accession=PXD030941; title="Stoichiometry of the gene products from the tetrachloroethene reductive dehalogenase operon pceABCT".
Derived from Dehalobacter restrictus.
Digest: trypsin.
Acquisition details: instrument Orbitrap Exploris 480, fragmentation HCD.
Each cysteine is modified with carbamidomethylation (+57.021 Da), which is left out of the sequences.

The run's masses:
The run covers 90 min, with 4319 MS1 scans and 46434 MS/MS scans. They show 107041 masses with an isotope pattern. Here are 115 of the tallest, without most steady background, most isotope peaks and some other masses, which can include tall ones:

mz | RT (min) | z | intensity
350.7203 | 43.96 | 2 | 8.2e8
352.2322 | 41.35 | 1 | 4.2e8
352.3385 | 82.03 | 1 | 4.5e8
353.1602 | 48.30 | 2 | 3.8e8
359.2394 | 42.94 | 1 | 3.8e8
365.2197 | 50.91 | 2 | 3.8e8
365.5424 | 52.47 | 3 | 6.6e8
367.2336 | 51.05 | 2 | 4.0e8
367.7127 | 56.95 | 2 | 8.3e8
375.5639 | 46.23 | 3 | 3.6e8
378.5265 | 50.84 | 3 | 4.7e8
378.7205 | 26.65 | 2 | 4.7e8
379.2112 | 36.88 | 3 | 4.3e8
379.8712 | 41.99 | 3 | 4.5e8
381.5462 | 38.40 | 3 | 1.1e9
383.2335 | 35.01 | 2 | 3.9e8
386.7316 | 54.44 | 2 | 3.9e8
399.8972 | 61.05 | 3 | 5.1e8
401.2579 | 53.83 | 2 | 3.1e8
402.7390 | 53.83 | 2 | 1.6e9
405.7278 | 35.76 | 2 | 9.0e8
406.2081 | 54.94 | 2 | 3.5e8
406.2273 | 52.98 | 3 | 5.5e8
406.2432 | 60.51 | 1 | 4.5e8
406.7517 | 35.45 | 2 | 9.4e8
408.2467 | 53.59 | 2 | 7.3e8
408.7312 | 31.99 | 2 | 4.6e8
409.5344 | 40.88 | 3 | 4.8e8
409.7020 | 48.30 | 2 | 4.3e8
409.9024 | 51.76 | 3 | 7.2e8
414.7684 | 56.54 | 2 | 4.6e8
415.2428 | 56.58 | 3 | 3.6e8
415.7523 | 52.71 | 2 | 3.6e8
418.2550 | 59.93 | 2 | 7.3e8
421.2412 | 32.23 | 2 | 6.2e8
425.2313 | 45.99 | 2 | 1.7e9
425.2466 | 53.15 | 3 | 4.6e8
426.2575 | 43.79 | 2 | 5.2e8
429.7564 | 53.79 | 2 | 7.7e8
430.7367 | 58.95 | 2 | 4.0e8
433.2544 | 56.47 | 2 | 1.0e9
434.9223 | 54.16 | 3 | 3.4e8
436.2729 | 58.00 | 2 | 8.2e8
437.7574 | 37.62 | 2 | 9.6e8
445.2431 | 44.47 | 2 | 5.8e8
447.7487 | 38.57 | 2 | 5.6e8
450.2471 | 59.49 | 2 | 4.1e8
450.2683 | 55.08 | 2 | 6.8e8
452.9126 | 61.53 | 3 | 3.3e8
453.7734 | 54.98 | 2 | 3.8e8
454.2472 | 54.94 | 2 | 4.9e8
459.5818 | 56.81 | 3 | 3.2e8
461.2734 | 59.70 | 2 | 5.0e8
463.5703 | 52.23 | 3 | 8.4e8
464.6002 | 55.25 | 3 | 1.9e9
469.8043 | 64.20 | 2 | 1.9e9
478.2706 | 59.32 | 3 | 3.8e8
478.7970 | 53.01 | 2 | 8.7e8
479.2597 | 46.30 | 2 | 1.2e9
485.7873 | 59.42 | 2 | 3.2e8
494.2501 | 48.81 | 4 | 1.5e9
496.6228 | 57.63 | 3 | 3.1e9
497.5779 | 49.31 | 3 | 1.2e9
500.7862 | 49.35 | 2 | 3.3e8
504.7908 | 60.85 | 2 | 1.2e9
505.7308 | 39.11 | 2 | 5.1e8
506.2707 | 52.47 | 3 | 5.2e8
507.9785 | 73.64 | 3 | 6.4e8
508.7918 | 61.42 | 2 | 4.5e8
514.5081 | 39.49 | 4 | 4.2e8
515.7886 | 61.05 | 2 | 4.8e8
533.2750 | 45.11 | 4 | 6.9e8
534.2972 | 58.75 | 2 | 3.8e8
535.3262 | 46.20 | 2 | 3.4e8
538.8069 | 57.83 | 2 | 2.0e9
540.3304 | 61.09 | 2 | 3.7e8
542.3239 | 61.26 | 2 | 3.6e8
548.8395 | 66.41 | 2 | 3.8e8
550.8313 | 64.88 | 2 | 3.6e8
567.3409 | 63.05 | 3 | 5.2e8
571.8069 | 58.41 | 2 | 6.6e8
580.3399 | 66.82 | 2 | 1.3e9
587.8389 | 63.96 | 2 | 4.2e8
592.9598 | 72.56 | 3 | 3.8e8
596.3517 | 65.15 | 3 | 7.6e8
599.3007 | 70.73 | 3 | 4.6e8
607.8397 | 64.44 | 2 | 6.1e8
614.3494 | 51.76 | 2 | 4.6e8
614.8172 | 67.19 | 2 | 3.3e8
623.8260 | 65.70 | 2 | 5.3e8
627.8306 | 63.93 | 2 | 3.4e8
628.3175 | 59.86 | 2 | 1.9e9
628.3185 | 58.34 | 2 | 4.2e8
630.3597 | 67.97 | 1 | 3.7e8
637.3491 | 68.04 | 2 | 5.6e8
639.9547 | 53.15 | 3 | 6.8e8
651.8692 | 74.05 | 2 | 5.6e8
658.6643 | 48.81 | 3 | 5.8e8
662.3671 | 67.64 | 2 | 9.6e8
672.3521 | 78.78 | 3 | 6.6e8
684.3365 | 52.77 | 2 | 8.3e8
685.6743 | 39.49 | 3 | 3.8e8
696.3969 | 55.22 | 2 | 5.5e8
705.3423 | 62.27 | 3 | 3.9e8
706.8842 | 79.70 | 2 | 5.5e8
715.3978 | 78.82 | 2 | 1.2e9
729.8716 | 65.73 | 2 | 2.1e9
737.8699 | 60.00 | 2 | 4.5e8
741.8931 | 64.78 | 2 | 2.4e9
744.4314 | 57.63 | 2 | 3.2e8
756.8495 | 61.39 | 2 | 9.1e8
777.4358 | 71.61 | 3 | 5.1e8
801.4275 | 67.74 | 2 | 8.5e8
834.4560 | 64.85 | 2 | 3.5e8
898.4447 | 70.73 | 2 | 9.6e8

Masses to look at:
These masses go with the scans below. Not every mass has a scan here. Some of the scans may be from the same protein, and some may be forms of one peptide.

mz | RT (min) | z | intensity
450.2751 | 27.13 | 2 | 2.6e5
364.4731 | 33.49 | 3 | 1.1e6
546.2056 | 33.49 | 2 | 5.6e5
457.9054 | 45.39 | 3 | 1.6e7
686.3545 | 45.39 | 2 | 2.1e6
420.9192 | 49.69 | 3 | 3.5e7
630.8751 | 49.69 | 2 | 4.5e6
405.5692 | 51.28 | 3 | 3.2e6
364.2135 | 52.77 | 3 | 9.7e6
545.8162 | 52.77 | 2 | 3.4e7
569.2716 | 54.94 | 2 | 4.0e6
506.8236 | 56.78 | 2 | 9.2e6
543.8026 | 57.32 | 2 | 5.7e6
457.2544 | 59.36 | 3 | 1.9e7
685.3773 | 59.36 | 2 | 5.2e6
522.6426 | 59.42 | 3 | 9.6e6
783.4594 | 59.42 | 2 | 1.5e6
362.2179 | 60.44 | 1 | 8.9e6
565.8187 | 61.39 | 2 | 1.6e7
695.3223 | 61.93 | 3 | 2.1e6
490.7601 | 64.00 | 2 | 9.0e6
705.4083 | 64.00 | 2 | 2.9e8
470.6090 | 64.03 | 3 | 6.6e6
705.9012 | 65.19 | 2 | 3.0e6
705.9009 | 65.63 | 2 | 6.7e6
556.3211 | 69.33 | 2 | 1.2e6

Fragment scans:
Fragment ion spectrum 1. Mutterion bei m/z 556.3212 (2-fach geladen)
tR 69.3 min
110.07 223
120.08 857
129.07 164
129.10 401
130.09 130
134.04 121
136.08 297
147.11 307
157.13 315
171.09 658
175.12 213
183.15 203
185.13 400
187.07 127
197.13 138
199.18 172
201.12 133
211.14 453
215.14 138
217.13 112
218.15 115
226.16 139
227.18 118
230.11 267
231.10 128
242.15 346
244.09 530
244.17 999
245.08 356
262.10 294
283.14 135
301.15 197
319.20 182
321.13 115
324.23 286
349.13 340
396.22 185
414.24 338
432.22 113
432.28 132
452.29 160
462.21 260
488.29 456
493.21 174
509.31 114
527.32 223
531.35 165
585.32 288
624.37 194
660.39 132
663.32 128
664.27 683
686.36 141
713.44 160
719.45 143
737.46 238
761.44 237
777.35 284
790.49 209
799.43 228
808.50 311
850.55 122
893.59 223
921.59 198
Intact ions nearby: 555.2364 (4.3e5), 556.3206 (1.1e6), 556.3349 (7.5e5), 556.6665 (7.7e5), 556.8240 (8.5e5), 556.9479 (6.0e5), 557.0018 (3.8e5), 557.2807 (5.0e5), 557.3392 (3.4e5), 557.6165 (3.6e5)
Fragment assignments: y1 = 134.04, y2 = 262.10, y5 = 585.32, b2 = 185.13, b4 = 414.24, b5 = 527.32, b6 = 624.37, b7 = 737.46, y2-H2O = 244.09, y2-NH3 = 245.08, b4-H2O = 396.22, b5-H2O = 509.31, b7-H2O = 719.45, a2 = 157.13, int. ATQ-H2O = 283.14, int. ATQ = 301.15, int. IPL = 324.23, int. QIPL = 452.29
Top hit: IATQIPLLQD 99%
From: Reductive dehalogenase (GQ588_12210, A0A857DLM6)

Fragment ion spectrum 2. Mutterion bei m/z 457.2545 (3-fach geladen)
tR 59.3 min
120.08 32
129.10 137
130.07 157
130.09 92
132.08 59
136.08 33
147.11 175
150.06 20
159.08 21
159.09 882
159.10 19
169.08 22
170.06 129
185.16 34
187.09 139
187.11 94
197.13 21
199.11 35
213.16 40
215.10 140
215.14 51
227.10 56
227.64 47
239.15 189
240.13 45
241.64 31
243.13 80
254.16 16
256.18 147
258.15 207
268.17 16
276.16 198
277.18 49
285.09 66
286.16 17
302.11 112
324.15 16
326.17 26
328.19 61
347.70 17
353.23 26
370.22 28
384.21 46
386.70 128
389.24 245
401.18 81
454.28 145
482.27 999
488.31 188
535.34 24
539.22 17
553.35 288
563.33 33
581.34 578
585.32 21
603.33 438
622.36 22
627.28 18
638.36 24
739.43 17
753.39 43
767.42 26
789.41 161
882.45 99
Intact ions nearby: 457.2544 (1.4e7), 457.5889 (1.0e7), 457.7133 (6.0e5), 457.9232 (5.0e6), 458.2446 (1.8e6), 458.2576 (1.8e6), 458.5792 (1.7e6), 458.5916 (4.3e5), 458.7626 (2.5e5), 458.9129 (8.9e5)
Fragment assignments: y1 = 147.11, y2 = 276.16, y3 = 389.24, y4 = 488.31, y5 = 603.33, y6 = 789.41, b2 = 256.18, b3 = 353.23, b4 = 482.27, b4 2+ = 241.64, b5 = 581.34, b6 = 767.42, b6 2+ = 384.21, b7 = 882.45, y1-H2O = 129.10, y1-NH3 = 130.09, y2-H2O = 258.15, y5-H2O = 585.32, y6-NH3 2+ = 386.70, b2-NH3 = 239.15, b2-NH3 2+ = 120.08, b5-H2O = 563.33, a4 = 454.28, a5 = 553.35, a6 = 739.43, int. VL-CO = 185.16, int. DV-CO = 187.11, int. PE-CO = 199.11, int. VL = 213.16, int. DV = 215.10, int. LE-CO = 215.14, int. PE = 227.10, int. LE = 243.13, int. RP = 254.16, int. VW = 286.16, int. WD = 302.11, int. PEV = 326.17, int. DVL = 328.19, int. VWD = 401.18, int. PEVWD = 627.28, imm W = 159.09
Top hit: VRPEVWDVLEK 99%
From: DNA-directed RNA polymerase subunit beta' (rpoC, A0A857DFG1)

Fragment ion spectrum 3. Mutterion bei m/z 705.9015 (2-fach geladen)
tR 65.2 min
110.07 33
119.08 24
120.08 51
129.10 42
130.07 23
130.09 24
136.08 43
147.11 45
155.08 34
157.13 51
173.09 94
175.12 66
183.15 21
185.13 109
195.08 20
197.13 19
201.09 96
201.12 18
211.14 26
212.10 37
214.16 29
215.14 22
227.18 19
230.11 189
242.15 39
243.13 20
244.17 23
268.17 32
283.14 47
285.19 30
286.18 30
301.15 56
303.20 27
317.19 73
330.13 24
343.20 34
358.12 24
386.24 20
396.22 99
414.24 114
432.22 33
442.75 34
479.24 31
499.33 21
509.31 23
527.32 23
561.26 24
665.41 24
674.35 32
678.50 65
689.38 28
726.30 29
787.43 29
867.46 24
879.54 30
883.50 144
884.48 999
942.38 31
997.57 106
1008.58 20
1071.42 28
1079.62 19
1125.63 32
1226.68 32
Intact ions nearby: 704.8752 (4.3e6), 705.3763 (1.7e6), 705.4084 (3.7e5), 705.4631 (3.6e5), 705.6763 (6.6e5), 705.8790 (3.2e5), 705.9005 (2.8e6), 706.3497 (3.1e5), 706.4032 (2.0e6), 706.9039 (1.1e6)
Compared with scan 1, this peptide measures about 299.16 Da heavier. The peaks in common include scan 1's b2, b4 and b5. Moved by the same mass: scan 1's y2 to 561.26 (y5 here), y5 to 884.48 (y8 here).
Fragment assignments: y1 = 175.12, y3 = 317.19, y4 = 432.22, y5 = 561.26, y6 = 674.35, y7 = 787.43, y8 = 884.48, y8 2+ = 442.75, y9 = 997.57, y10 = 1125.63, y11 = 1226.68, b2 = 185.13, b3 = 286.18, b4 = 414.24, b5 = 527.32, y8-NH3 = 867.46, b3-H2O = 268.17, b4-H2O = 396.22, b5-H2O = 509.31, a2 = 157.13, a4 = 386.24, a5 = 499.33, int. AT-H2O = 155.08, int. AT = 173.09, int. IP-CO = 183.15, int. IP = 211.14, int. TQ-H2O = 212.10, int. QI-CO = 214.16, int. LQ[Deamidated]-CO = 215.14, int. LL = 227.18, int. TQ = 230.11, int. QI = 242.15, int. LQ[Deamidated] = 243.13, int. ATQ-H2O = 283.14, int. ATQ = 301.15, int. TQI = 343.20
Top hit: IATQIPLLQ[Deamidated]DAAR 99%
From: Reductive dehalogenase (GQ588_12210, A0A857DLM6)

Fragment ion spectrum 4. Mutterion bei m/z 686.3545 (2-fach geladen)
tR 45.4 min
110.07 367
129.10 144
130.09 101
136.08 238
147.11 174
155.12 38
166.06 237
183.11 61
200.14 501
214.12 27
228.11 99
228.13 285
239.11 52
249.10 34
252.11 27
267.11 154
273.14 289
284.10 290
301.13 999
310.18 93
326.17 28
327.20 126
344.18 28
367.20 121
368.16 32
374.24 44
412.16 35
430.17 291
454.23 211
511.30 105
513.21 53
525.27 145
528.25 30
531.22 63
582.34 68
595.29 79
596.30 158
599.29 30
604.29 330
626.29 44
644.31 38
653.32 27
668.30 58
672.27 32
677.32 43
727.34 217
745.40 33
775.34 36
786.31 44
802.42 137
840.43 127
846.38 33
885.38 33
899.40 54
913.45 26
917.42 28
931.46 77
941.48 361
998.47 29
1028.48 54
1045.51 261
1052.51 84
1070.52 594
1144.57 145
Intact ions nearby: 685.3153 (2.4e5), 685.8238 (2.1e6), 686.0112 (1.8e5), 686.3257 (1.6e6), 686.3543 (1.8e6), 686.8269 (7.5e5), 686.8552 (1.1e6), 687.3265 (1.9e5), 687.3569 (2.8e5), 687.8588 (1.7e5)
Fragment assignments: y1 = 147.11, y3 = 374.24, y4 = 511.30, y5 = 582.34, y6 = 745.40, y7 = 802.42, y8 = 931.46, y9 = 1045.51, y10 = 1144.57, b2 = 228.13, b3 = 327.20, b9 = 998.47, y1-H2O = 129.10, y1-NH3 = 130.09, y8-H2O = 913.45, y9-NH3 = 1028.48, b3-NH3 = 310.18, b11-H2O 2+ = 604.29, a2 = 200.14, imm H = 110.07, imm Y = 136.08
Top hit: NLVNEGYAHNIK 99%
From: DNA-directed RNA polymerase subunit beta' (rpoC, A0A857DFG1)
Looks chimeric with: YHETIMAASGYK/2 at m/z 685.82, with b2 = 301.13, y3 = 367.20, b3 = 430.17, y4 = 454.23, y5 = 525.27, b4 = 531.22, y6 = 596.30, b5 = 644.31, y7 = 727.34, b6 = 775.34, y8 = 840.43, b7 = 846.38, b8 = 917.42, y9 = 941.48, y10 = 1070.52

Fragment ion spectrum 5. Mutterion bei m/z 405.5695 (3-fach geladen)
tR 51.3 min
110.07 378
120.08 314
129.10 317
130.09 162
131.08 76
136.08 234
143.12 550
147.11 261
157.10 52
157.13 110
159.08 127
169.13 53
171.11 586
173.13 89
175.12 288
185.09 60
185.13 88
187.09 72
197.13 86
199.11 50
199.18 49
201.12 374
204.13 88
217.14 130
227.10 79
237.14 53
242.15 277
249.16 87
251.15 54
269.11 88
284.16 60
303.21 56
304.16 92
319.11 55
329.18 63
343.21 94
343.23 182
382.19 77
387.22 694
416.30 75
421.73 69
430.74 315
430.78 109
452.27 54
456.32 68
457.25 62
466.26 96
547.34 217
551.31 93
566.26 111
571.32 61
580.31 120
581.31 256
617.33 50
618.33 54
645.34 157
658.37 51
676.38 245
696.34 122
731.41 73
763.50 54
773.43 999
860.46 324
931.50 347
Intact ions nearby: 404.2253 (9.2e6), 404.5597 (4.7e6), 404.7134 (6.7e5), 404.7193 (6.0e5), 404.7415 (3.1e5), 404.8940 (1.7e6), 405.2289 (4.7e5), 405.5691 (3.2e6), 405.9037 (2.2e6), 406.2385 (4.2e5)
Fragment assignments: y1 = 147.11, y2 = 303.21, y3 = 416.30, y4 = 547.34, y5 = 676.38, y6 = 773.43, y6 2+ = 387.22, y7 = 860.46, y7 2+ = 430.74, y8 = 931.50, y8 2+ = 466.26, y10 2+ = 551.31, b2 = 171.11, y1-H2O = 129.10, y1-NH3 = 130.09, y5-H2O = 658.37, y7-H2O 2+ = 421.73, y8-H2O 2+ = 457.25, a2 = 143.12, int. AS-CO = 131.08, int. SP-CO = 157.10, int. LA-CO = 157.13, int. AS = 159.08, int. SP = 185.09, int. LA = 185.13, int. PE-CO = 199.11, int. PE = 227.10, int. GLA = 242.15, int. GLAS = 329.18
Top hit: IGLASPEMIRK 99%
From: DNA-directed RNA polymerase subunit beta' (rpoC, A0A857DFG1)

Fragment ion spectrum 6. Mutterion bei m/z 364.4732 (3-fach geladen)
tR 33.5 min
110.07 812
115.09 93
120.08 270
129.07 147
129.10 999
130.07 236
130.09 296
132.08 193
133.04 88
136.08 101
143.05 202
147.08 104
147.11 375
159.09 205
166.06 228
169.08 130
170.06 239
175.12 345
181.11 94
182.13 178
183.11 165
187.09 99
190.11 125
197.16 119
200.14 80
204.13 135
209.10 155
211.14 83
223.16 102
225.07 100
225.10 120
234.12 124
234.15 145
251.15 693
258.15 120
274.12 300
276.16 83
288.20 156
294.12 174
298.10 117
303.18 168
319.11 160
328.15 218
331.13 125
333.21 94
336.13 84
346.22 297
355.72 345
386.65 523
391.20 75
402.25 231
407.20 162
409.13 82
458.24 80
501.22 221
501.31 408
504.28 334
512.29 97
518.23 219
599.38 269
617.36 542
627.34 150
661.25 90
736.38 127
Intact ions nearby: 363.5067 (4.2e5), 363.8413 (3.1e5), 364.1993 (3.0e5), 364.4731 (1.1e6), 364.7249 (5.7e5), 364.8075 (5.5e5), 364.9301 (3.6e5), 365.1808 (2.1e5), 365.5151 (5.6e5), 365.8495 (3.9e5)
Fragment assignments: y1 = 147.11, y2 = 204.13, y4 = 501.22, y5 = 661.25, y5 2+ = 331.13, y1-H2O = 129.10, y1-NH3 = 130.09, y6-H2O 2+ = 386.65, a2 = 274.12, imm H = 110.07, imm C(cam) = 133.04, imm W = 159.09
Top hit: DWECHCGK 95%
From: DNA-directed RNA polymerase subunit beta' (rpoC, A0A857DFG1)

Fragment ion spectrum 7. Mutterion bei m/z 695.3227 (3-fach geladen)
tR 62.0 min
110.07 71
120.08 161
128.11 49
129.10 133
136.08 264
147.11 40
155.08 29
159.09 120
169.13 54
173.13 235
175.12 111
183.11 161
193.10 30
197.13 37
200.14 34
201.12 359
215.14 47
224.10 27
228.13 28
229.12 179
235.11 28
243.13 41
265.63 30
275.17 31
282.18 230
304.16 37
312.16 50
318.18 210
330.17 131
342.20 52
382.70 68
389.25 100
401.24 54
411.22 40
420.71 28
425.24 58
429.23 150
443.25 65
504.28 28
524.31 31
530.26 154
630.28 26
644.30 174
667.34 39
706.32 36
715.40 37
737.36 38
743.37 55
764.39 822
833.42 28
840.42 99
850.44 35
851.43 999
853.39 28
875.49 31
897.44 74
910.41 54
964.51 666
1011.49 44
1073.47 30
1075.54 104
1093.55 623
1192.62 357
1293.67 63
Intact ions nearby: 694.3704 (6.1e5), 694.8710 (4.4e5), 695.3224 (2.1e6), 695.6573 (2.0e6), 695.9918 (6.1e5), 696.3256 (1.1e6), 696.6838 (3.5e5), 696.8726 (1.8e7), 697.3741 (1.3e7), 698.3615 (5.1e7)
Fragment assignments: y1 = 175.12, y2 = 304.16, y4 = 530.26, y4 2+ = 265.63, y5 = 644.30, y6 = 743.37, y7 = 840.42, y7 2+ = 420.71, y8 = 897.44, y9 = 1011.49, b5 = 706.32, b6 = 853.39, b7 = 910.41, b8 = 1073.47, imm F = 120.08, imm Y = 136.08, imm W = 159.09
Top hit: KFDEWFGYNGPVNPEER 99%
From: Reductive dehalogenase (GQ588_12210, A0A857DLM6)

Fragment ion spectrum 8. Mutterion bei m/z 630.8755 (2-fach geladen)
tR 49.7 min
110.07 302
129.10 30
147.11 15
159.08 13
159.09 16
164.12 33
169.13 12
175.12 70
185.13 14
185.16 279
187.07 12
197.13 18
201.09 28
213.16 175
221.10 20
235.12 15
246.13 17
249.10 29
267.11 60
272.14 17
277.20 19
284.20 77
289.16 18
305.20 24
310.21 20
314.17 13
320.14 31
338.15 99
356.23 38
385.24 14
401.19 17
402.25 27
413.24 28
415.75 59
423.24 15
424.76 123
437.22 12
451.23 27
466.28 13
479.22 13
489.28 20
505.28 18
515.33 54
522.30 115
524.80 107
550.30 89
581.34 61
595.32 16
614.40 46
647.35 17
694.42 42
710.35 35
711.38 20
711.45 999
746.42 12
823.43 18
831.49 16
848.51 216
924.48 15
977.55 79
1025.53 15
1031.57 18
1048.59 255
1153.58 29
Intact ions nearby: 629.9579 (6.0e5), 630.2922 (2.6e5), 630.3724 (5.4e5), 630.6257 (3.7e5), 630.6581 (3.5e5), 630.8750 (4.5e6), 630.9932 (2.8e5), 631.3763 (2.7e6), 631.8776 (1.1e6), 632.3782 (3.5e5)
Fragment assignments: y1 = 175.12, y2 = 289.16, y3 = 402.25, y4 = 515.33, y5 = 614.40, y6 = 711.45, y6 2+ = 356.23, y7 = 848.51, y7 2+ = 424.76, y8 = 977.55, y8 2+ = 489.28, y9 = 1048.59, y9 2+ = 524.80, y10 2+ = 581.34, b2 = 213.16, b3 = 284.20, b4 = 413.24, b5 = 550.30, b6 = 647.35, b7 = 746.42, y2-NH3 = 272.14, y6-NH3 = 694.42, y7-NH3 = 831.49, y9-NH3 = 1031.57, a2 = 185.16, a4 = 385.24, a5 = 522.30, int. PV-CO = 169.13, int. IA = 185.13, int. PV = 197.13, int. AE = 201.09, int. HP = 235.12, int. EH-H2O = 249.10, int. EH = 267.11, int. PVL = 310.21, int. IAE = 314.17, int. AEH-H2O = 320.14, int. AEH = 338.15, int. IAEH = 451.23, imm H = 110.07
Top hit: VIAEHPVLLNR 99%
From: DNA-directed RNA polymerase subunit beta' (rpoC, A0A857DFG1)
Looks chimeric with: GEM[Oxidation]QCIGATTLDEYRK/3 at m/z 629.96, with y1 = 147.11, b2 = 187.07, y3 = 466.28, y4 = 595.32, y5 = 710.35, y6 = 823.43, y7 = 924.48, y8 = 1025.53, y10 = 1153.58

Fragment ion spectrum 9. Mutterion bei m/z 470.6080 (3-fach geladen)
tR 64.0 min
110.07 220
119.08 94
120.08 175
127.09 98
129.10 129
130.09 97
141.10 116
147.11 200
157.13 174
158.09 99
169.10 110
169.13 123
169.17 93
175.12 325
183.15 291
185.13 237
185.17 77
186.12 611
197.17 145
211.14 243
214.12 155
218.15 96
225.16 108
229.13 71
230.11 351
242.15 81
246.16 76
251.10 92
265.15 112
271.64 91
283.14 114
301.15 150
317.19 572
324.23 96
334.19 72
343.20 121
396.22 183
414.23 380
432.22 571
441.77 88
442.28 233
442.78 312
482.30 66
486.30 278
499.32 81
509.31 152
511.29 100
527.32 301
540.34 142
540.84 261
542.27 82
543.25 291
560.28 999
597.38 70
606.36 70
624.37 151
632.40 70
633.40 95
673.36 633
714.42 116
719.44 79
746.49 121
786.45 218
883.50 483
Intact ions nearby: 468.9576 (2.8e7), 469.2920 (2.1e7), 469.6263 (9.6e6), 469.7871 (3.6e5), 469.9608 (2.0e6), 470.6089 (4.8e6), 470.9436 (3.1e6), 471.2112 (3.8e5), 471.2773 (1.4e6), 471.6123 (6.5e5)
Relative to scan 3, the neutral mass is about 0.99 Da lighter. Shared peaks include scan 3's b2, b4, b5, y1, y3 and y4. Shifted by that mass: that scan's y5 to 560.28, y6 to 673.36, y7 to 786.45, y8 to 883.50.
Fragment assignments: y1 = 175.12, y2 = 246.16, y3 = 317.19, y4 = 432.22, y5 = 560.28, y6 = 673.36, y7 = 786.45, y8 = 883.50, b2 = 185.13, b4 = 414.23, b5 = 527.32, b6 = 624.37, y1-NH3 = 158.09, y2-NH3 = 229.13, y5-H2O = 542.27, y5-NH3 = 543.25, y5-H2O 2+ = 271.64, b4-H2O = 396.22, b5-H2O = 509.31, b6-H2O = 606.36, b7-H2O = 719.44, a2 = 157.13, a5 = 499.32, int. IP-CO = 183.15, int. IP = 211.14, int. TQ = 230.11, int. QI = 242.15, int. ATQ-H2O = 283.14, int. ATQ = 301.15, int. IPL = 324.23, int. TQI = 343.20
Top hit: IATQIPLLQDAAR 99%
From: Reductive dehalogenase (GQ588_12210, A0A857DLM6)

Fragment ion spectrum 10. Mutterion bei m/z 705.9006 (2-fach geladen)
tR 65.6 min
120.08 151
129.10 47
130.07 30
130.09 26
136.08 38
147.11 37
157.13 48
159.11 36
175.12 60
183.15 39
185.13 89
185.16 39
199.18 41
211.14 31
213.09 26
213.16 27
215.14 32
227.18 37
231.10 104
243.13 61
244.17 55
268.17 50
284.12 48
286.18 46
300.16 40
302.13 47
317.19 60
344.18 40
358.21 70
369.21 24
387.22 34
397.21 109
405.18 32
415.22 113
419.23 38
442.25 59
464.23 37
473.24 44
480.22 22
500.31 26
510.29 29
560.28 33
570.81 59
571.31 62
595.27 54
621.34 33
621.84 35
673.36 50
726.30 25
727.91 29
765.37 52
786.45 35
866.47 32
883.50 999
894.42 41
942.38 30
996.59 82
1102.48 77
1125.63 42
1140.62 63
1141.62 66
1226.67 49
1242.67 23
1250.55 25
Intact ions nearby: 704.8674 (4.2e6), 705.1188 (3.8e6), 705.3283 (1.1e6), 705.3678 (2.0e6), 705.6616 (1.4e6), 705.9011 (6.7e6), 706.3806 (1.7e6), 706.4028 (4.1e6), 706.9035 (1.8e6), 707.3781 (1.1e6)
Same precursor as scan 3 and at about the same time. A modification may sit on another residue here, which would move the fragments between the two sites. Shared peaks include that scan's b2, b3, y1, y3, y10 and y11.
Fragment assignments: y1 = 175.12, y3 = 317.19, y5 = 560.28, y6 = 673.36, y7 = 786.45, y8 = 883.50, y8 2+ = 442.25, y9 = 996.59, y10 = 1125.63, y11 = 1226.67, b2 = 185.13, b3 = 286.18, b4 = 415.22, y8-NH3 = 866.47, b3-H2O = 268.17, b4-H2O = 397.21, b5-H2O = 510.29, a2 = 157.13, a4 = 387.22, int. IP-CO = 183.15, int. LL-CO = 199.18, int. IP = 211.14, int. TQ[Deamidated]-H2O = 213.09, int. Q[Deamidated]I-CO = 215.14, int. LL = 227.18, int. TQ[Deamidated] = 231.10, int. Q[Deamidated]I = 243.13, int. ATQ[Deamidated]-H2O = 284.12, int. ATQ[Deamidated] = 302.13, int. TQ[Deamidated]I = 344.18
Top hit: IATQ[Deamidated]IPLLQDAAR 99%
From: Reductive dehalogenase (GQ588_12210, A0A857DLM6)

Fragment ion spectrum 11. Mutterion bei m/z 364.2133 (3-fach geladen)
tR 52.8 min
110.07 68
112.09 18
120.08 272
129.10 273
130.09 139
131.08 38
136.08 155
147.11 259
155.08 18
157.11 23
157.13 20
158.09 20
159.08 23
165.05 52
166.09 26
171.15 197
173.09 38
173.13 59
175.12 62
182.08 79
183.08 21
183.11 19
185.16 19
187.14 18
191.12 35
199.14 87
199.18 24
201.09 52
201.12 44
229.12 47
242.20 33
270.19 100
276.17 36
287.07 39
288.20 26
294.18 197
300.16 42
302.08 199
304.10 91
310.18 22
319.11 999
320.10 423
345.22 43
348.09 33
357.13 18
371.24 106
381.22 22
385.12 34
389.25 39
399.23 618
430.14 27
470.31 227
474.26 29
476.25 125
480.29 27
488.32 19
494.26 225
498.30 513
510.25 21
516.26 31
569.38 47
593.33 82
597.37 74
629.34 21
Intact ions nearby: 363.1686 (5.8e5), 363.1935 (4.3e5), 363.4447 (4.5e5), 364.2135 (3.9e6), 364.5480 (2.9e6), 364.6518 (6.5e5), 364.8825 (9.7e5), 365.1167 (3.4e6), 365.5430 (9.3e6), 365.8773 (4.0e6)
Fragment assignments: y1 = 147.11, y2 = 294.18, y3 2+ = 183.11, y4 = 494.26, y5 = 593.33, b2 = 270.19, b3 = 399.23, b4 = 498.30, b5 = 597.37, y1-H2O = 129.10, y1-NH3 = 130.09, y2-H2O = 276.17, y4-H2O = 476.25, b3-H2O = 381.22, b3-H2O 2+ = 191.12, b4-H2O = 480.29, a2 = 242.20, a3 = 371.24, a4 = 470.31, a5 = 569.38, int. VV-CO = 171.15, int. EA-CO = 173.09, int. EA-H2O = 183.08, int. VV = 199.14, int. EA = 201.09, int. EV-CO = 201.12, int. EV = 229.12, int. VEA = 300.16, imm R-NH3 = 112.09, imm F = 120.08
Top hit: RLEVVEAFK 99%
From: DNA-directed RNA polymerase subunit beta' (rpoC, A0A857DFG1)

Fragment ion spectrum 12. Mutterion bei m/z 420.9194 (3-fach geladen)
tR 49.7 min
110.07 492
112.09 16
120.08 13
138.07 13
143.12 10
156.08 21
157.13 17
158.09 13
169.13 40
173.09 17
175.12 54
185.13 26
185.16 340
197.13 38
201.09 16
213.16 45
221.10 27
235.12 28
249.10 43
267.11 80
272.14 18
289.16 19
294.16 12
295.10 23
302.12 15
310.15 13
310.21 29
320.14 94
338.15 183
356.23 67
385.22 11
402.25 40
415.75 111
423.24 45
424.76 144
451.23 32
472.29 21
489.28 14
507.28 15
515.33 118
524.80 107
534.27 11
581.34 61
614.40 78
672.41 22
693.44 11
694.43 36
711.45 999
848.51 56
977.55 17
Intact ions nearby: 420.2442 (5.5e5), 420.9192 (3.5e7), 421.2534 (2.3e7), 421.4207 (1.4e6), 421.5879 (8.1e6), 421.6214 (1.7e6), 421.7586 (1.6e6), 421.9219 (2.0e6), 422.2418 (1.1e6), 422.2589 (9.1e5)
Same neutral mass as scan 8, at another charge and at about the same time. The peaks in common include scan 8's y6, y6 2+, y7, y7 2+, y8, y8 2+, y9 2+ and y10 2+.
Fragment assignments: y1 = 175.12, y2 = 289.16, y3 = 402.25, y4 = 515.33, y5 = 614.40, y6 = 711.45, y6 2+ = 356.23, y7 = 848.51, y7 2+ = 424.76, y8 = 977.55, y8 2+ = 489.28, y9 2+ = 524.80, y10 2+ = 581.34, b2 = 213.16, y1-NH3 = 158.09, y2-NH3 = 272.14, y3-NH3 = 385.22, y6-NH3 = 694.43, a2 = 185.16, int. IA-CO = 157.13, int. PV-CO = 169.13, int. AE-CO = 173.09, int. IA = 185.13, int. PV = 197.13, int. AE = 201.09, int. HP = 235.12, int. EH-H2O = 249.10, int. EH = 267.11, int. PVL = 310.21, int. AEH-H2O = 320.14, int. AEH = 338.15, int. IAEH = 451.23, imm H = 110.07, imm R-NH3 = 112.09
Top hit: VIAEHPVLLNR 99%
From: DNA-directed RNA polymerase subunit beta' (rpoC, A0A857DFG1)

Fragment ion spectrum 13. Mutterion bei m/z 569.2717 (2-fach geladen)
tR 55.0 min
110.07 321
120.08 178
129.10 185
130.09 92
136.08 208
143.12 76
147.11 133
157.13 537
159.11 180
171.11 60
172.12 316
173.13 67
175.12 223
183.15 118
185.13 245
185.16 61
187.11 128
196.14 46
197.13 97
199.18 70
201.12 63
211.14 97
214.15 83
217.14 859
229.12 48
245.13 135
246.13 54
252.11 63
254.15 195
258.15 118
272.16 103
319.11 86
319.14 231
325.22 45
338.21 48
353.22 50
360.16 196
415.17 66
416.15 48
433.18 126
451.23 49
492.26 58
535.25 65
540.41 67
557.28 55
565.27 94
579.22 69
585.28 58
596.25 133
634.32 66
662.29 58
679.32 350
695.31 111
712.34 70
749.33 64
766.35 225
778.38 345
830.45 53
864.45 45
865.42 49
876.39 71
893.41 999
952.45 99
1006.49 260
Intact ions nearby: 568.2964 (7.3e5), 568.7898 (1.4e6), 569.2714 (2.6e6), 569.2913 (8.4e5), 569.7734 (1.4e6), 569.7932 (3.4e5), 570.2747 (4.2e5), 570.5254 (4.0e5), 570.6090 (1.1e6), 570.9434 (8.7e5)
Fragment assignments: y1 = 175.12, y3 = 451.23, y4 = 565.27, y5 = 679.32, y6 = 778.38, y7 = 893.41, y8 = 1006.49, b2 = 245.13, b3 = 360.16, y5-NH3 = 662.29, y7-NH3 = 876.39, a2 = 217.14, imm F = 120.08
Top hit: MLDVNNFER 99%
From: DNA-directed RNA polymerase subunit beta' (rpoC, A0A857DFG1)

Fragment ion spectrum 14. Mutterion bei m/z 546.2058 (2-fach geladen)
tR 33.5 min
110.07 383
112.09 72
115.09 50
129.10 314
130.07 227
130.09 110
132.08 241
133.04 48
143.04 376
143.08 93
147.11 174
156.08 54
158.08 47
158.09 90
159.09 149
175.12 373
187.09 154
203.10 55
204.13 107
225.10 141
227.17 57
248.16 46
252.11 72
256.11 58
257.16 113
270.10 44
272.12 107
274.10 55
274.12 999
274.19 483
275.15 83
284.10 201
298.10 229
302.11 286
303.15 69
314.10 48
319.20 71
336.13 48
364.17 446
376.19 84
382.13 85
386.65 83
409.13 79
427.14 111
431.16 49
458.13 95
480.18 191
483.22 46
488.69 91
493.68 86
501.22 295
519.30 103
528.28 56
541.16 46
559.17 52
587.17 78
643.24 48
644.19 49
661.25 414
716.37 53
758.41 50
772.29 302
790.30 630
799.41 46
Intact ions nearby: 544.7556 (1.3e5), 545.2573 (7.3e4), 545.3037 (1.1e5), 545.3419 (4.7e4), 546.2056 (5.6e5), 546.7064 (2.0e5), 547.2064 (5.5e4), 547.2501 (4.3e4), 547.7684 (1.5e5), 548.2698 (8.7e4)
Same neutral mass as scan 6, in a different charge state and at about the same time. Recurring here: scan 6's y1, y2, y4 and y5.
Fragment assignments: y1 = 147.11, y2 = 204.13, y3 = 364.17, y4 = 501.22, y5 = 661.25, y6 = 790.30, y7 2+ = 488.69, b2 = 302.11, b3 = 431.16, y1-H2O = 129.10, y1-NH3 = 130.09, y4-H2O = 483.22, y6-H2O = 772.29, y6-H2O 2+ = 386.65, y7-NH3 2+ = 480.18, b2-H2O = 284.10, a2 = 274.12, int. CH-CO = 270.10, int. CH = 298.10, int. ECH-H2O = 409.13, int. ECH = 427.14, int. CHC = 458.13, int. ECHC = 587.17, imm H = 110.07, imm C(cam) = 133.04, imm W = 159.09
Top hit: DWECHCGK 99%
From: DNA-directed RNA polymerase subunit beta' (rpoC, A0A857DFG1)

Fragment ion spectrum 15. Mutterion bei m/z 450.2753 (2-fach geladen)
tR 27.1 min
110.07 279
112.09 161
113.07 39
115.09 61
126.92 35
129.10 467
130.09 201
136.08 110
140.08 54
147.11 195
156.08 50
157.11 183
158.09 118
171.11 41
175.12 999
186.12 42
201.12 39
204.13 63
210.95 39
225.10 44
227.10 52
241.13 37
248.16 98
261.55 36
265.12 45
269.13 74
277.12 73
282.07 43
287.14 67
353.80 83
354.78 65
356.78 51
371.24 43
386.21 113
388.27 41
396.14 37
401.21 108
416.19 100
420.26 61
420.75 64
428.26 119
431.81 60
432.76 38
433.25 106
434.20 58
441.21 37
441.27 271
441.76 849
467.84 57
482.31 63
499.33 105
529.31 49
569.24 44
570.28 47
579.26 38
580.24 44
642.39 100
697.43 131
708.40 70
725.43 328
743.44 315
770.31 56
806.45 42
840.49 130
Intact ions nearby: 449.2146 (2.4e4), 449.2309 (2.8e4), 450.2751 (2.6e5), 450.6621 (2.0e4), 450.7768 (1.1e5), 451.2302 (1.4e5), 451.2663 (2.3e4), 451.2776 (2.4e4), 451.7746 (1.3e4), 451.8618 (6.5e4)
Fragment assignments: y1 = 175.12, y3 = 401.21, y4 = 529.31, y5 = 642.39, y6 = 743.44, b3 = 371.24, b4 = 499.33, b6 = 725.43, y1-H2O = 157.11, y1-NH3 = 158.09, y2-NH3 = 287.14, b2-NH3 = 241.13, b4-NH3 = 482.31, b6-NH3 = 708.40, a6 = 697.43, precursor-H2O 2+ = 441.27, precursor-NH3 2+ = 441.76, int. PE = 227.10, imm R-NH3 = 112.09
Top hit: RTLKPER 99%
From: DNA-directed RNA polymerase subunit beta' (rpoC, A0A857DFG1)

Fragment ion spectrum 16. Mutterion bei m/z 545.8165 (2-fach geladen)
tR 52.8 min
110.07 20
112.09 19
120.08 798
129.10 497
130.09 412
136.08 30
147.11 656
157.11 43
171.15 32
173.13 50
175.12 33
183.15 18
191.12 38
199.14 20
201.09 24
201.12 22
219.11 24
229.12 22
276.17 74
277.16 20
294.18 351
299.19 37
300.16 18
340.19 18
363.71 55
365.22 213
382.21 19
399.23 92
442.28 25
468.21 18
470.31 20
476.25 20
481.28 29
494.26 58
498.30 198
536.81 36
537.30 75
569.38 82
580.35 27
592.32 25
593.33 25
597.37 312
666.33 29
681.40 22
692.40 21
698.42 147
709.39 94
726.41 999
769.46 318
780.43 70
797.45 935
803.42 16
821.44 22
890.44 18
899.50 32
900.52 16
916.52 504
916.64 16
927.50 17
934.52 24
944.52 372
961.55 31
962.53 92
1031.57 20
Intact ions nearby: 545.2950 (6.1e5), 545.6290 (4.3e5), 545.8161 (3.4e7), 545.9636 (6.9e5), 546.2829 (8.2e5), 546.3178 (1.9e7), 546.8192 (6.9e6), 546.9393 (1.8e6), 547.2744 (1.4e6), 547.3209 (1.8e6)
The same neutral mass as scan 11, at another charge and at about the same time. Shared peaks include scan 11's b3, b4, b5, y1, y2, y4 and y5.
Fragment assignments: y1 = 147.11, y2 = 294.18, y3 = 365.22, y4 = 494.26, y5 = 593.33, y6 = 692.40, y7 = 821.44, y8 = 934.52, b3 = 399.23, b4 = 498.30, b5 = 597.37, b5 2+ = 299.19, b6 = 726.41, b6 2+ = 363.71, b7 = 797.45, b8 = 944.52, y1-H2O = 129.10, y1-NH3 = 130.09, y2-H2O = 276.17, y2-NH3 = 277.16, y4-H2O = 476.25, b3-NH3 = 382.21, b4-NH3 = 481.28, b5-NH3 = 580.35, b6-NH3 = 709.39, b7-NH3 = 780.43, b8-NH3 = 927.50, a4 = 470.31, a5 = 569.38, a6 = 698.42, a7 = 769.46, a8 = 916.52, precursor-H2O 2+ = 536.81, precursor-NH3 2+ = 537.30, int. VV-CO = 171.15, int. AF-CO = 191.12, int. VV = 199.14, int. EA = 201.09, int. EV-CO = 201.12, int. AF = 219.11, int. EV = 229.12, int. VEA = 300.16, imm R-NH3 = 112.09, imm F = 120.08
Top hit: RLEVVEAFK 99%
From: DNA-directed RNA polymerase subunit beta' (rpoC, A0A857DFG1)

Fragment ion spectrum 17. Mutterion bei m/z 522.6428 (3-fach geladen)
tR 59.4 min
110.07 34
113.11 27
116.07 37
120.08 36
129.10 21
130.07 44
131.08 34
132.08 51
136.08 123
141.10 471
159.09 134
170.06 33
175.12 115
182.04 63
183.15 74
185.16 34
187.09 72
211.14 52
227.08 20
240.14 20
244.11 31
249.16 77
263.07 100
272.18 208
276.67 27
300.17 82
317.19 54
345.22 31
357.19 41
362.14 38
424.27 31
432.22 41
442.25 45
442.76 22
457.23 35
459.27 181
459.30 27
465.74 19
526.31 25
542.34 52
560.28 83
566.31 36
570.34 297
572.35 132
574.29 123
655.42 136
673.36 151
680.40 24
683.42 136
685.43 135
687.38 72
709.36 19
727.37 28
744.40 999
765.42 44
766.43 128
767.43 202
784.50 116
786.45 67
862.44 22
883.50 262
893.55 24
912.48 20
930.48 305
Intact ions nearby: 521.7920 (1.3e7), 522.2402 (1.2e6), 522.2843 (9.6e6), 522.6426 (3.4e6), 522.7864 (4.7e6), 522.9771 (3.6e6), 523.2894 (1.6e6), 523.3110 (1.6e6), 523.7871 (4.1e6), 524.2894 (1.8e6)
Relative to scan 9, the neutral mass is about 156.10 Da heavier. Shared peaks include scan 9's y1, y3, y4, y5, y6, y7 and y8. Shifted by that mass: scan 9's b4 to 570.34 (b5 here), b5 to 683.42 (b6 here).
Fragment assignments: y1 = 175.12, y3 = 317.19, y4 = 432.22, y5 = 560.28, y6 = 673.36, y7 = 786.45, y8 = 883.50, b5 = 570.34, b6 = 683.42, b8 = 893.55, b4-H2O = 424.27, b5-H2O 2+ = 276.67, a5 = 542.34, a6 = 655.42
Top hit: RIATQIPLLQDAAR 99%
From: Reductive dehalogenase (GQ588_12210, A0A857DLM6)

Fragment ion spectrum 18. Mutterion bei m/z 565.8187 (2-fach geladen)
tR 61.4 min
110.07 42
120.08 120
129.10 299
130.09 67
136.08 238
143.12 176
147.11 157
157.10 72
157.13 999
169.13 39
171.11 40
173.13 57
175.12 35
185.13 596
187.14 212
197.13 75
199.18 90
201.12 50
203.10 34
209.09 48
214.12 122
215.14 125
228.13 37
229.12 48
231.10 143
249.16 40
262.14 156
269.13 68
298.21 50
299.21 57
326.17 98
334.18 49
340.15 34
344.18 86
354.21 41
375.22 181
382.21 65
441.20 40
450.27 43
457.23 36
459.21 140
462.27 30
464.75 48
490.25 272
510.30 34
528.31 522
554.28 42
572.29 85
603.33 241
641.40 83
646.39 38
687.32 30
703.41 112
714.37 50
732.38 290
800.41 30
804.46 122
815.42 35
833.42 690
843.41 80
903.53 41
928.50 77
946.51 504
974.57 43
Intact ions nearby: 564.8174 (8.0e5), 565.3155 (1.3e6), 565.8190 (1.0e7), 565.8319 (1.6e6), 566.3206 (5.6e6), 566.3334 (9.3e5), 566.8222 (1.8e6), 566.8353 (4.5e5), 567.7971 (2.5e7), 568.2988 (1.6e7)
Fragment assignments: y1 = 147.11, y2 = 262.14, y3 = 375.22, y4 = 490.25, y5 = 603.33, y6 = 732.38, y7 = 833.42, y8 = 946.51, b2 = 185.13, b3 = 298.21, y1-H2O = 129.10, y1-NH3 = 130.09, y6-H2O = 714.37, y7-H2O = 815.42, y8-H2O = 928.50, y8-H2O 2+ = 464.75, a2 = 157.13, int. LT-CO = 187.14, int. LT-H2O = 197.13, int. ID-CO = 201.12, int. TE-CO = 203.10, int. LT = 215.14, int. ID = 229.12, int. TE = 231.10, int. LTE-H2O = 326.17, int. LTE = 344.18, int. IDLD = 457.23, int. TEID = 459.21
Top hit: ALLTEIDLDK 99%
From: DNA-directed RNA polymerase subunit beta' (rpoC, A0A857DFG1)
Looks chimeric with: EPSLGPVFGVK/2 at m/z 565.32, with y4 = 450.27, y6 = 646.39, y7 = 703.41, y9 = 903.53

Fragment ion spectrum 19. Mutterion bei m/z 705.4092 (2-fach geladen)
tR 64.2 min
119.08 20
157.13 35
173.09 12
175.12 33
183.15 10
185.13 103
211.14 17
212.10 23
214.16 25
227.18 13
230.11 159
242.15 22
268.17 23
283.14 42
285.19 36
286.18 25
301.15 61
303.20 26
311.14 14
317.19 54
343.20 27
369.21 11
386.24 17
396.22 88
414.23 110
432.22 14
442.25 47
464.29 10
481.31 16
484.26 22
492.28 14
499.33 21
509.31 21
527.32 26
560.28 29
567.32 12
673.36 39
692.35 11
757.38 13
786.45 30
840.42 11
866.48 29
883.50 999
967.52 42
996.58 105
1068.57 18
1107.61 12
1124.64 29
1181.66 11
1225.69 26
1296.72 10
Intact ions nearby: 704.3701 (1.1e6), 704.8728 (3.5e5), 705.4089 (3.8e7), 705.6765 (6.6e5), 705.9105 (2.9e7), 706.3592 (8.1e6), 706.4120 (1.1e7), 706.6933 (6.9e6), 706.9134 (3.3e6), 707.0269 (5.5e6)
The same neutral mass as scan 9, in a different charge state and at about the same time. Recurring here: that scan's b5, y1, y3, y4, y5, y6, y7 and y8.
Fragment assignments: y1 = 175.12, y3 = 317.19, y4 = 432.22, y5 = 560.28, y6 = 673.36, y7 = 786.45, y8 = 883.50, y8 2+ = 442.25, y9 = 996.58, y10 = 1124.64, y11 = 1225.69, y12 = 1296.72, b2 = 185.13, b3 = 286.18, b4 = 414.23, b5 = 527.32, y8-NH3 = 866.48, y10-NH3 = 1107.61, b3-H2O = 268.17, b4-H2O = 396.22, b5-H2O = 509.31, a2 = 157.13, a4 = 386.24, a5 = 499.33, int. AT = 173.09, int. IP-CO = 183.15, int. IP = 211.14, int. TQ-H2O = 212.10, int. QI-CO = 214.16, int. LL = 227.18, int. TQ = 230.11, int. QI = 242.15, int. ATQ-H2O = 283.14, int. ATQ = 301.15, int. TQI = 343.20, int. PLLQD = 567.32
Top hit: IATQIPLLQDAAR 99%
From: Reductive dehalogenase (GQ588_12210, A0A857DLM6)

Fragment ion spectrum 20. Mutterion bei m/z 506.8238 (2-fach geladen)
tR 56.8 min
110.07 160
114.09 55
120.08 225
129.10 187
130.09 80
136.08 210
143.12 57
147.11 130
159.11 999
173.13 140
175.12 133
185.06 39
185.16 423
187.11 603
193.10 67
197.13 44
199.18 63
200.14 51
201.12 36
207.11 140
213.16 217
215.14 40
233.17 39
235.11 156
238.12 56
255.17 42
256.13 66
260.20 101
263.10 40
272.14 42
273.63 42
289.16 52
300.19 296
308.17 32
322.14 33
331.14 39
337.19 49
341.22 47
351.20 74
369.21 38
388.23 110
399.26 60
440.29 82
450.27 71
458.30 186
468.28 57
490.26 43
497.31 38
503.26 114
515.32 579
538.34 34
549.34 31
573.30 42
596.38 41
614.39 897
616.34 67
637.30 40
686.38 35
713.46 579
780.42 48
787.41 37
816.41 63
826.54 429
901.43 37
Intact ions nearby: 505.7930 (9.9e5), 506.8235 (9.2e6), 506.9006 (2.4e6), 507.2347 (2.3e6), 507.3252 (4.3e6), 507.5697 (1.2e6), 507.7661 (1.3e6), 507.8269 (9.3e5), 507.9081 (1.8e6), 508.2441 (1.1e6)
Fragment assignments: y1 = 147.11, y2 = 260.20, y4 = 458.30, y5 = 515.32, y6 = 614.39, y7 = 713.46, y8 = 826.54, b2 = 187.11, b3 = 300.19, b4 = 399.26, y1-H2O = 129.10, y1-NH3 = 130.09, y4-H2O = 440.29, y5-H2O = 497.31, y6-H2O = 596.38, a2 = 159.11, int. VI-CO = 185.16, int. TL-H2O = 197.13, int. VI = 213.16, int. TL = 215.14, int. GPT-H2O = 238.12, int. GPT = 256.13, int. GPTL = 369.21
Top hit: SVIVVGPTLK 99%
From: DNA-directed RNA polymerase subunit beta' (rpoC, A0A857DFG1)

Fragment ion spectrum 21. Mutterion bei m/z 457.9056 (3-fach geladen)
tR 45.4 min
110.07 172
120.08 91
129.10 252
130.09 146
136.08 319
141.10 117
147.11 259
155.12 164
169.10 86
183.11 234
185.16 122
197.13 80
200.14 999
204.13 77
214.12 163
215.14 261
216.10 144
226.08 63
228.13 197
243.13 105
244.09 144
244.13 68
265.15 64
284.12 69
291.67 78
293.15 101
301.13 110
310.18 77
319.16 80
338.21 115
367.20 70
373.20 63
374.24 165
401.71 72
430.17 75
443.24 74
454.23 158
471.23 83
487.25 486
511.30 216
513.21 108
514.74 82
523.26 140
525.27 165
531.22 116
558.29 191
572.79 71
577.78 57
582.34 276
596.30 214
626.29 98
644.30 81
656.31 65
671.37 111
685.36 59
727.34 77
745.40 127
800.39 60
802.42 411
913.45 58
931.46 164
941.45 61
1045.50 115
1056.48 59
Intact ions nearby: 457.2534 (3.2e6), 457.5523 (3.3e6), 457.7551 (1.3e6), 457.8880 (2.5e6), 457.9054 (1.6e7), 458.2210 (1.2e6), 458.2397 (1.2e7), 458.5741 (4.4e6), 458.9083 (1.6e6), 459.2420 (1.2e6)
Same neutral mass as scan 4, in a different charge state and at about the same time. The peaks in common include scan 4's y1, y3, y4, y5, y6, y7, y8 and y9.
Fragment assignments: y1 = 147.11, y3 = 374.24, y4 = 511.30, y5 = 582.34, y5 2+ = 291.67, y6 = 745.40, y6 2+ = 373.20, y7 = 802.42, y7 2+ = 401.71, y8 = 931.46, y9 = 1045.50, y9 2+ = 523.26, y10 2+ = 572.79, b2 = 228.13, y1-H2O = 129.10, y1-NH3 = 130.09, y8-H2O = 913.45, y9-NH3 2+ = 514.74, b3-NH3 = 310.18, a2 = 200.14, int. VN = 214.12, int. NE-CO = 216.10, int. NE-H2O = 226.08, int. NE = 244.09, imm H = 110.07, imm Y = 136.08
Top hit: NLVNEGYAHNIK 99%
From: DNA-directed RNA polymerase subunit beta' (rpoC, A0A857DFG1)

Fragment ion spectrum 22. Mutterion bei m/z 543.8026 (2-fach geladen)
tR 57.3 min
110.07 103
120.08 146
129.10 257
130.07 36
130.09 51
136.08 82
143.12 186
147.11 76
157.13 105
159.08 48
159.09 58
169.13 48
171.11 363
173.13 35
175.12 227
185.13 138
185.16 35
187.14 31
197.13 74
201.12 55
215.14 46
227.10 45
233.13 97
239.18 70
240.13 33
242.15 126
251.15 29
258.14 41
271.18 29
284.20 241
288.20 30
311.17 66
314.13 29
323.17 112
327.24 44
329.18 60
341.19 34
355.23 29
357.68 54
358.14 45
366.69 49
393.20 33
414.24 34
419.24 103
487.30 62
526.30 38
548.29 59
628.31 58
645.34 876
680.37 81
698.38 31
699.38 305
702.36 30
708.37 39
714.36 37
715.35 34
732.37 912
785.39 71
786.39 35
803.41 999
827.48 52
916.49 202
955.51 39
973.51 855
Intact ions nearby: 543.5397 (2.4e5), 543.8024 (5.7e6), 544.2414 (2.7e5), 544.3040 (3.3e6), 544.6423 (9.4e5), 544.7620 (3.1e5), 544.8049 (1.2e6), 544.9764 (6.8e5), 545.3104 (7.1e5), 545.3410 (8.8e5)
Compared with scan 5, the neutral mass is about 128.10 Da lighter. The peaks in common include that scan's b2. Shifted by that mass: that scan's y2 to 175.12 (y1 here), y3 to 288.20 (y2 here), y4 to 419.24 (y3 here), y5 to 548.29 (y4 here), y6 to 645.34 (y5 here).
Fragment assignments: y1 = 175.12, y2 = 288.20, y3 = 419.24, y4 = 548.29, y5 = 645.34, y5 2+ = 323.17, y6 = 732.37, y6 2+ = 366.69, y7 = 803.41, y8 = 916.49, y9 = 973.51, b2 = 171.11, b3 = 284.20, b4 = 355.23, y2-NH3 = 271.18, y5-NH3 = 628.31, y6-H2O = 714.36, y6-NH3 = 715.35, y6-H2O 2+ = 357.68, y7-H2O = 785.39, y7-NH3 = 786.39, y7-H2O 2+ = 393.20, y9-H2O = 955.51, a2 = 143.12, a4 = 327.24, int. LA-CO = 157.13, int. AS = 159.08, int. LA = 185.13, int. PE = 227.10, int. GLA = 242.15, int. SPE = 314.13, int. GLAS = 329.18, int. PEM = 358.14
Top hit: IGLASPEMIR 99%
From: DNA-directed RNA polymerase subunit beta' (rpoC, A0A857DFG1)

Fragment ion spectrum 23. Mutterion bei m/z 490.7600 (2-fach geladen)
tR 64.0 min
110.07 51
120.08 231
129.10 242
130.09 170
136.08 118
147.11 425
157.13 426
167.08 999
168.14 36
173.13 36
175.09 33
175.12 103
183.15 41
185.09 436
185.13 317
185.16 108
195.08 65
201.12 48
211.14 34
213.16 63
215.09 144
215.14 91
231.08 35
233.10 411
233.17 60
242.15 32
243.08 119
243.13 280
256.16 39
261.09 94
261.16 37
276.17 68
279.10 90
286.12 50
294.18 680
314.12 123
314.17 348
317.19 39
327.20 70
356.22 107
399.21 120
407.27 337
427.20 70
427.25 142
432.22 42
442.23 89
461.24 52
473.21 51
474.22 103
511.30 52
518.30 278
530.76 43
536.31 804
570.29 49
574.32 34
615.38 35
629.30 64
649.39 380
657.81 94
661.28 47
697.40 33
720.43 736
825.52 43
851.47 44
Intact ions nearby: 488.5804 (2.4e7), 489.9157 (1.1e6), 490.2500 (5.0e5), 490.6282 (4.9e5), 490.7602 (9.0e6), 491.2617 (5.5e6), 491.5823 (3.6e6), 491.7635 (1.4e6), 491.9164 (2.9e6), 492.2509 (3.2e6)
Fragment assignments: y1 = 147.11, y2 = 294.18, y3 = 407.27, y4 = 536.31, y5 = 649.39, y6 = 720.43, y7 = 851.47, b2 = 261.09, y1-H2O = 129.10, y1-NH3 = 130.09, y2-H2O = 276.17, y4-H2O = 518.30, b2-H2O = 243.08, b3-H2O = 314.12, b4-H2O = 427.20, a2 = 233.10, int. AL-CO = 157.13, int. AL = 185.13, int. LE-CO = 215.14, int. LF-CO = 233.17, int. LE = 243.13, int. LF = 261.16, int. ALE = 314.17, int. LEL = 356.22, int. ALEL = 427.25, imm F = 120.08
Top hit: EMALELFK 70%; or EMAIELFK 30%
The I/L forms fit the peaks equally well.
From: DNA-directed RNA polymerase subunit beta' (rpoC, A0A857DFG1)

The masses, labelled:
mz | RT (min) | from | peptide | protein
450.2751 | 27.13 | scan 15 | RTLKPER | rpoC
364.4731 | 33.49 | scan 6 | DWECHCGK | rpoC
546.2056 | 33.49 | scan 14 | DWECHCGK | rpoC
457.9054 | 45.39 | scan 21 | NLVNEGYAHNIK | rpoC
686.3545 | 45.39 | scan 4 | NLVNEGYAHNIK | rpoC
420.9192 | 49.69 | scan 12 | VIAEHPVLLNR | rpoC
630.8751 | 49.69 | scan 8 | VIAEHPVLLNR | rpoC
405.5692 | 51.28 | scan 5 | IGLASPEMIRK | rpoC
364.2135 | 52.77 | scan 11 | RLEVVEAFK | rpoC
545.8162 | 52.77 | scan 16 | RLEVVEAFK | rpoC
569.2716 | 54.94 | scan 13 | MLDVNNFER | rpoC
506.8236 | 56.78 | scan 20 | SVIVVGPTLK | rpoC
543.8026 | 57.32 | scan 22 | IGLASPEMIR | rpoC
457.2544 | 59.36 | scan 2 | VRPEVWDVLEK | rpoC
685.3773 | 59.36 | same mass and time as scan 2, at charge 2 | VRPEVWDVLEK | rpoC
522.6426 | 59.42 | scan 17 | RIATQIPLLQDAAR | Reductive dehalogenase (A0A857DLM6)
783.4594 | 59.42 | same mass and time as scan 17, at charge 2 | RIATQIPLLQDAAR | Reductive dehalogenase (A0A857DLM6)
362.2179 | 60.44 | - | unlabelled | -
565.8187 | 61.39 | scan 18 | ALLTEIDLDK | rpoC
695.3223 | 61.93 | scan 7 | KFDEWFGYNGPVNPEER | Reductive dehalogenase (A0A857DLM6)
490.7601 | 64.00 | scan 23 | EMALELFK (I or L uncertain) | rpoC
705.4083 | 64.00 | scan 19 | IATQIPLLQDAAR | Reductive dehalogenase (A0A857DLM6)
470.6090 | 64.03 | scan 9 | IATQIPLLQDAAR | Reductive dehalogenase (A0A857DLM6)
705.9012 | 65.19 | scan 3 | IATQIPLLQ[Deamidated]DAAR | Reductive dehalogenase (A0A857DLM6)
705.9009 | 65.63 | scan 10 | IATQ[Deamidated]IPLLQDAAR | Reductive dehalogenase (A0A857DLM6)
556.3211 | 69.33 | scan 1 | IATQIPLLQD | Reductive dehalogenase (A0A857DLM6)

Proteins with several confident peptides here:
- Scans 1, 3, 7, 9, 10, 17 and 19: 4 peptides of Reductive dehalogenase (GQ588_12210, A0A857DLM6). These scans cover residues 499-529 of its 550 residues.
- Scans 2, 4, 5, 6, 8, 11, 12, 13, 14, 15, 16, 18, 20, 21, 22 and 23: 12 peptides of DNA-directed RNA polymerase subunit beta' (rpoC, A0A857DFG1). These scans cover residues 1-9, 12-22, 37-43, 57-64, 177-186, 209-217, 342-351, 360-367, 373-384 and 393-414 of its 1150 residues.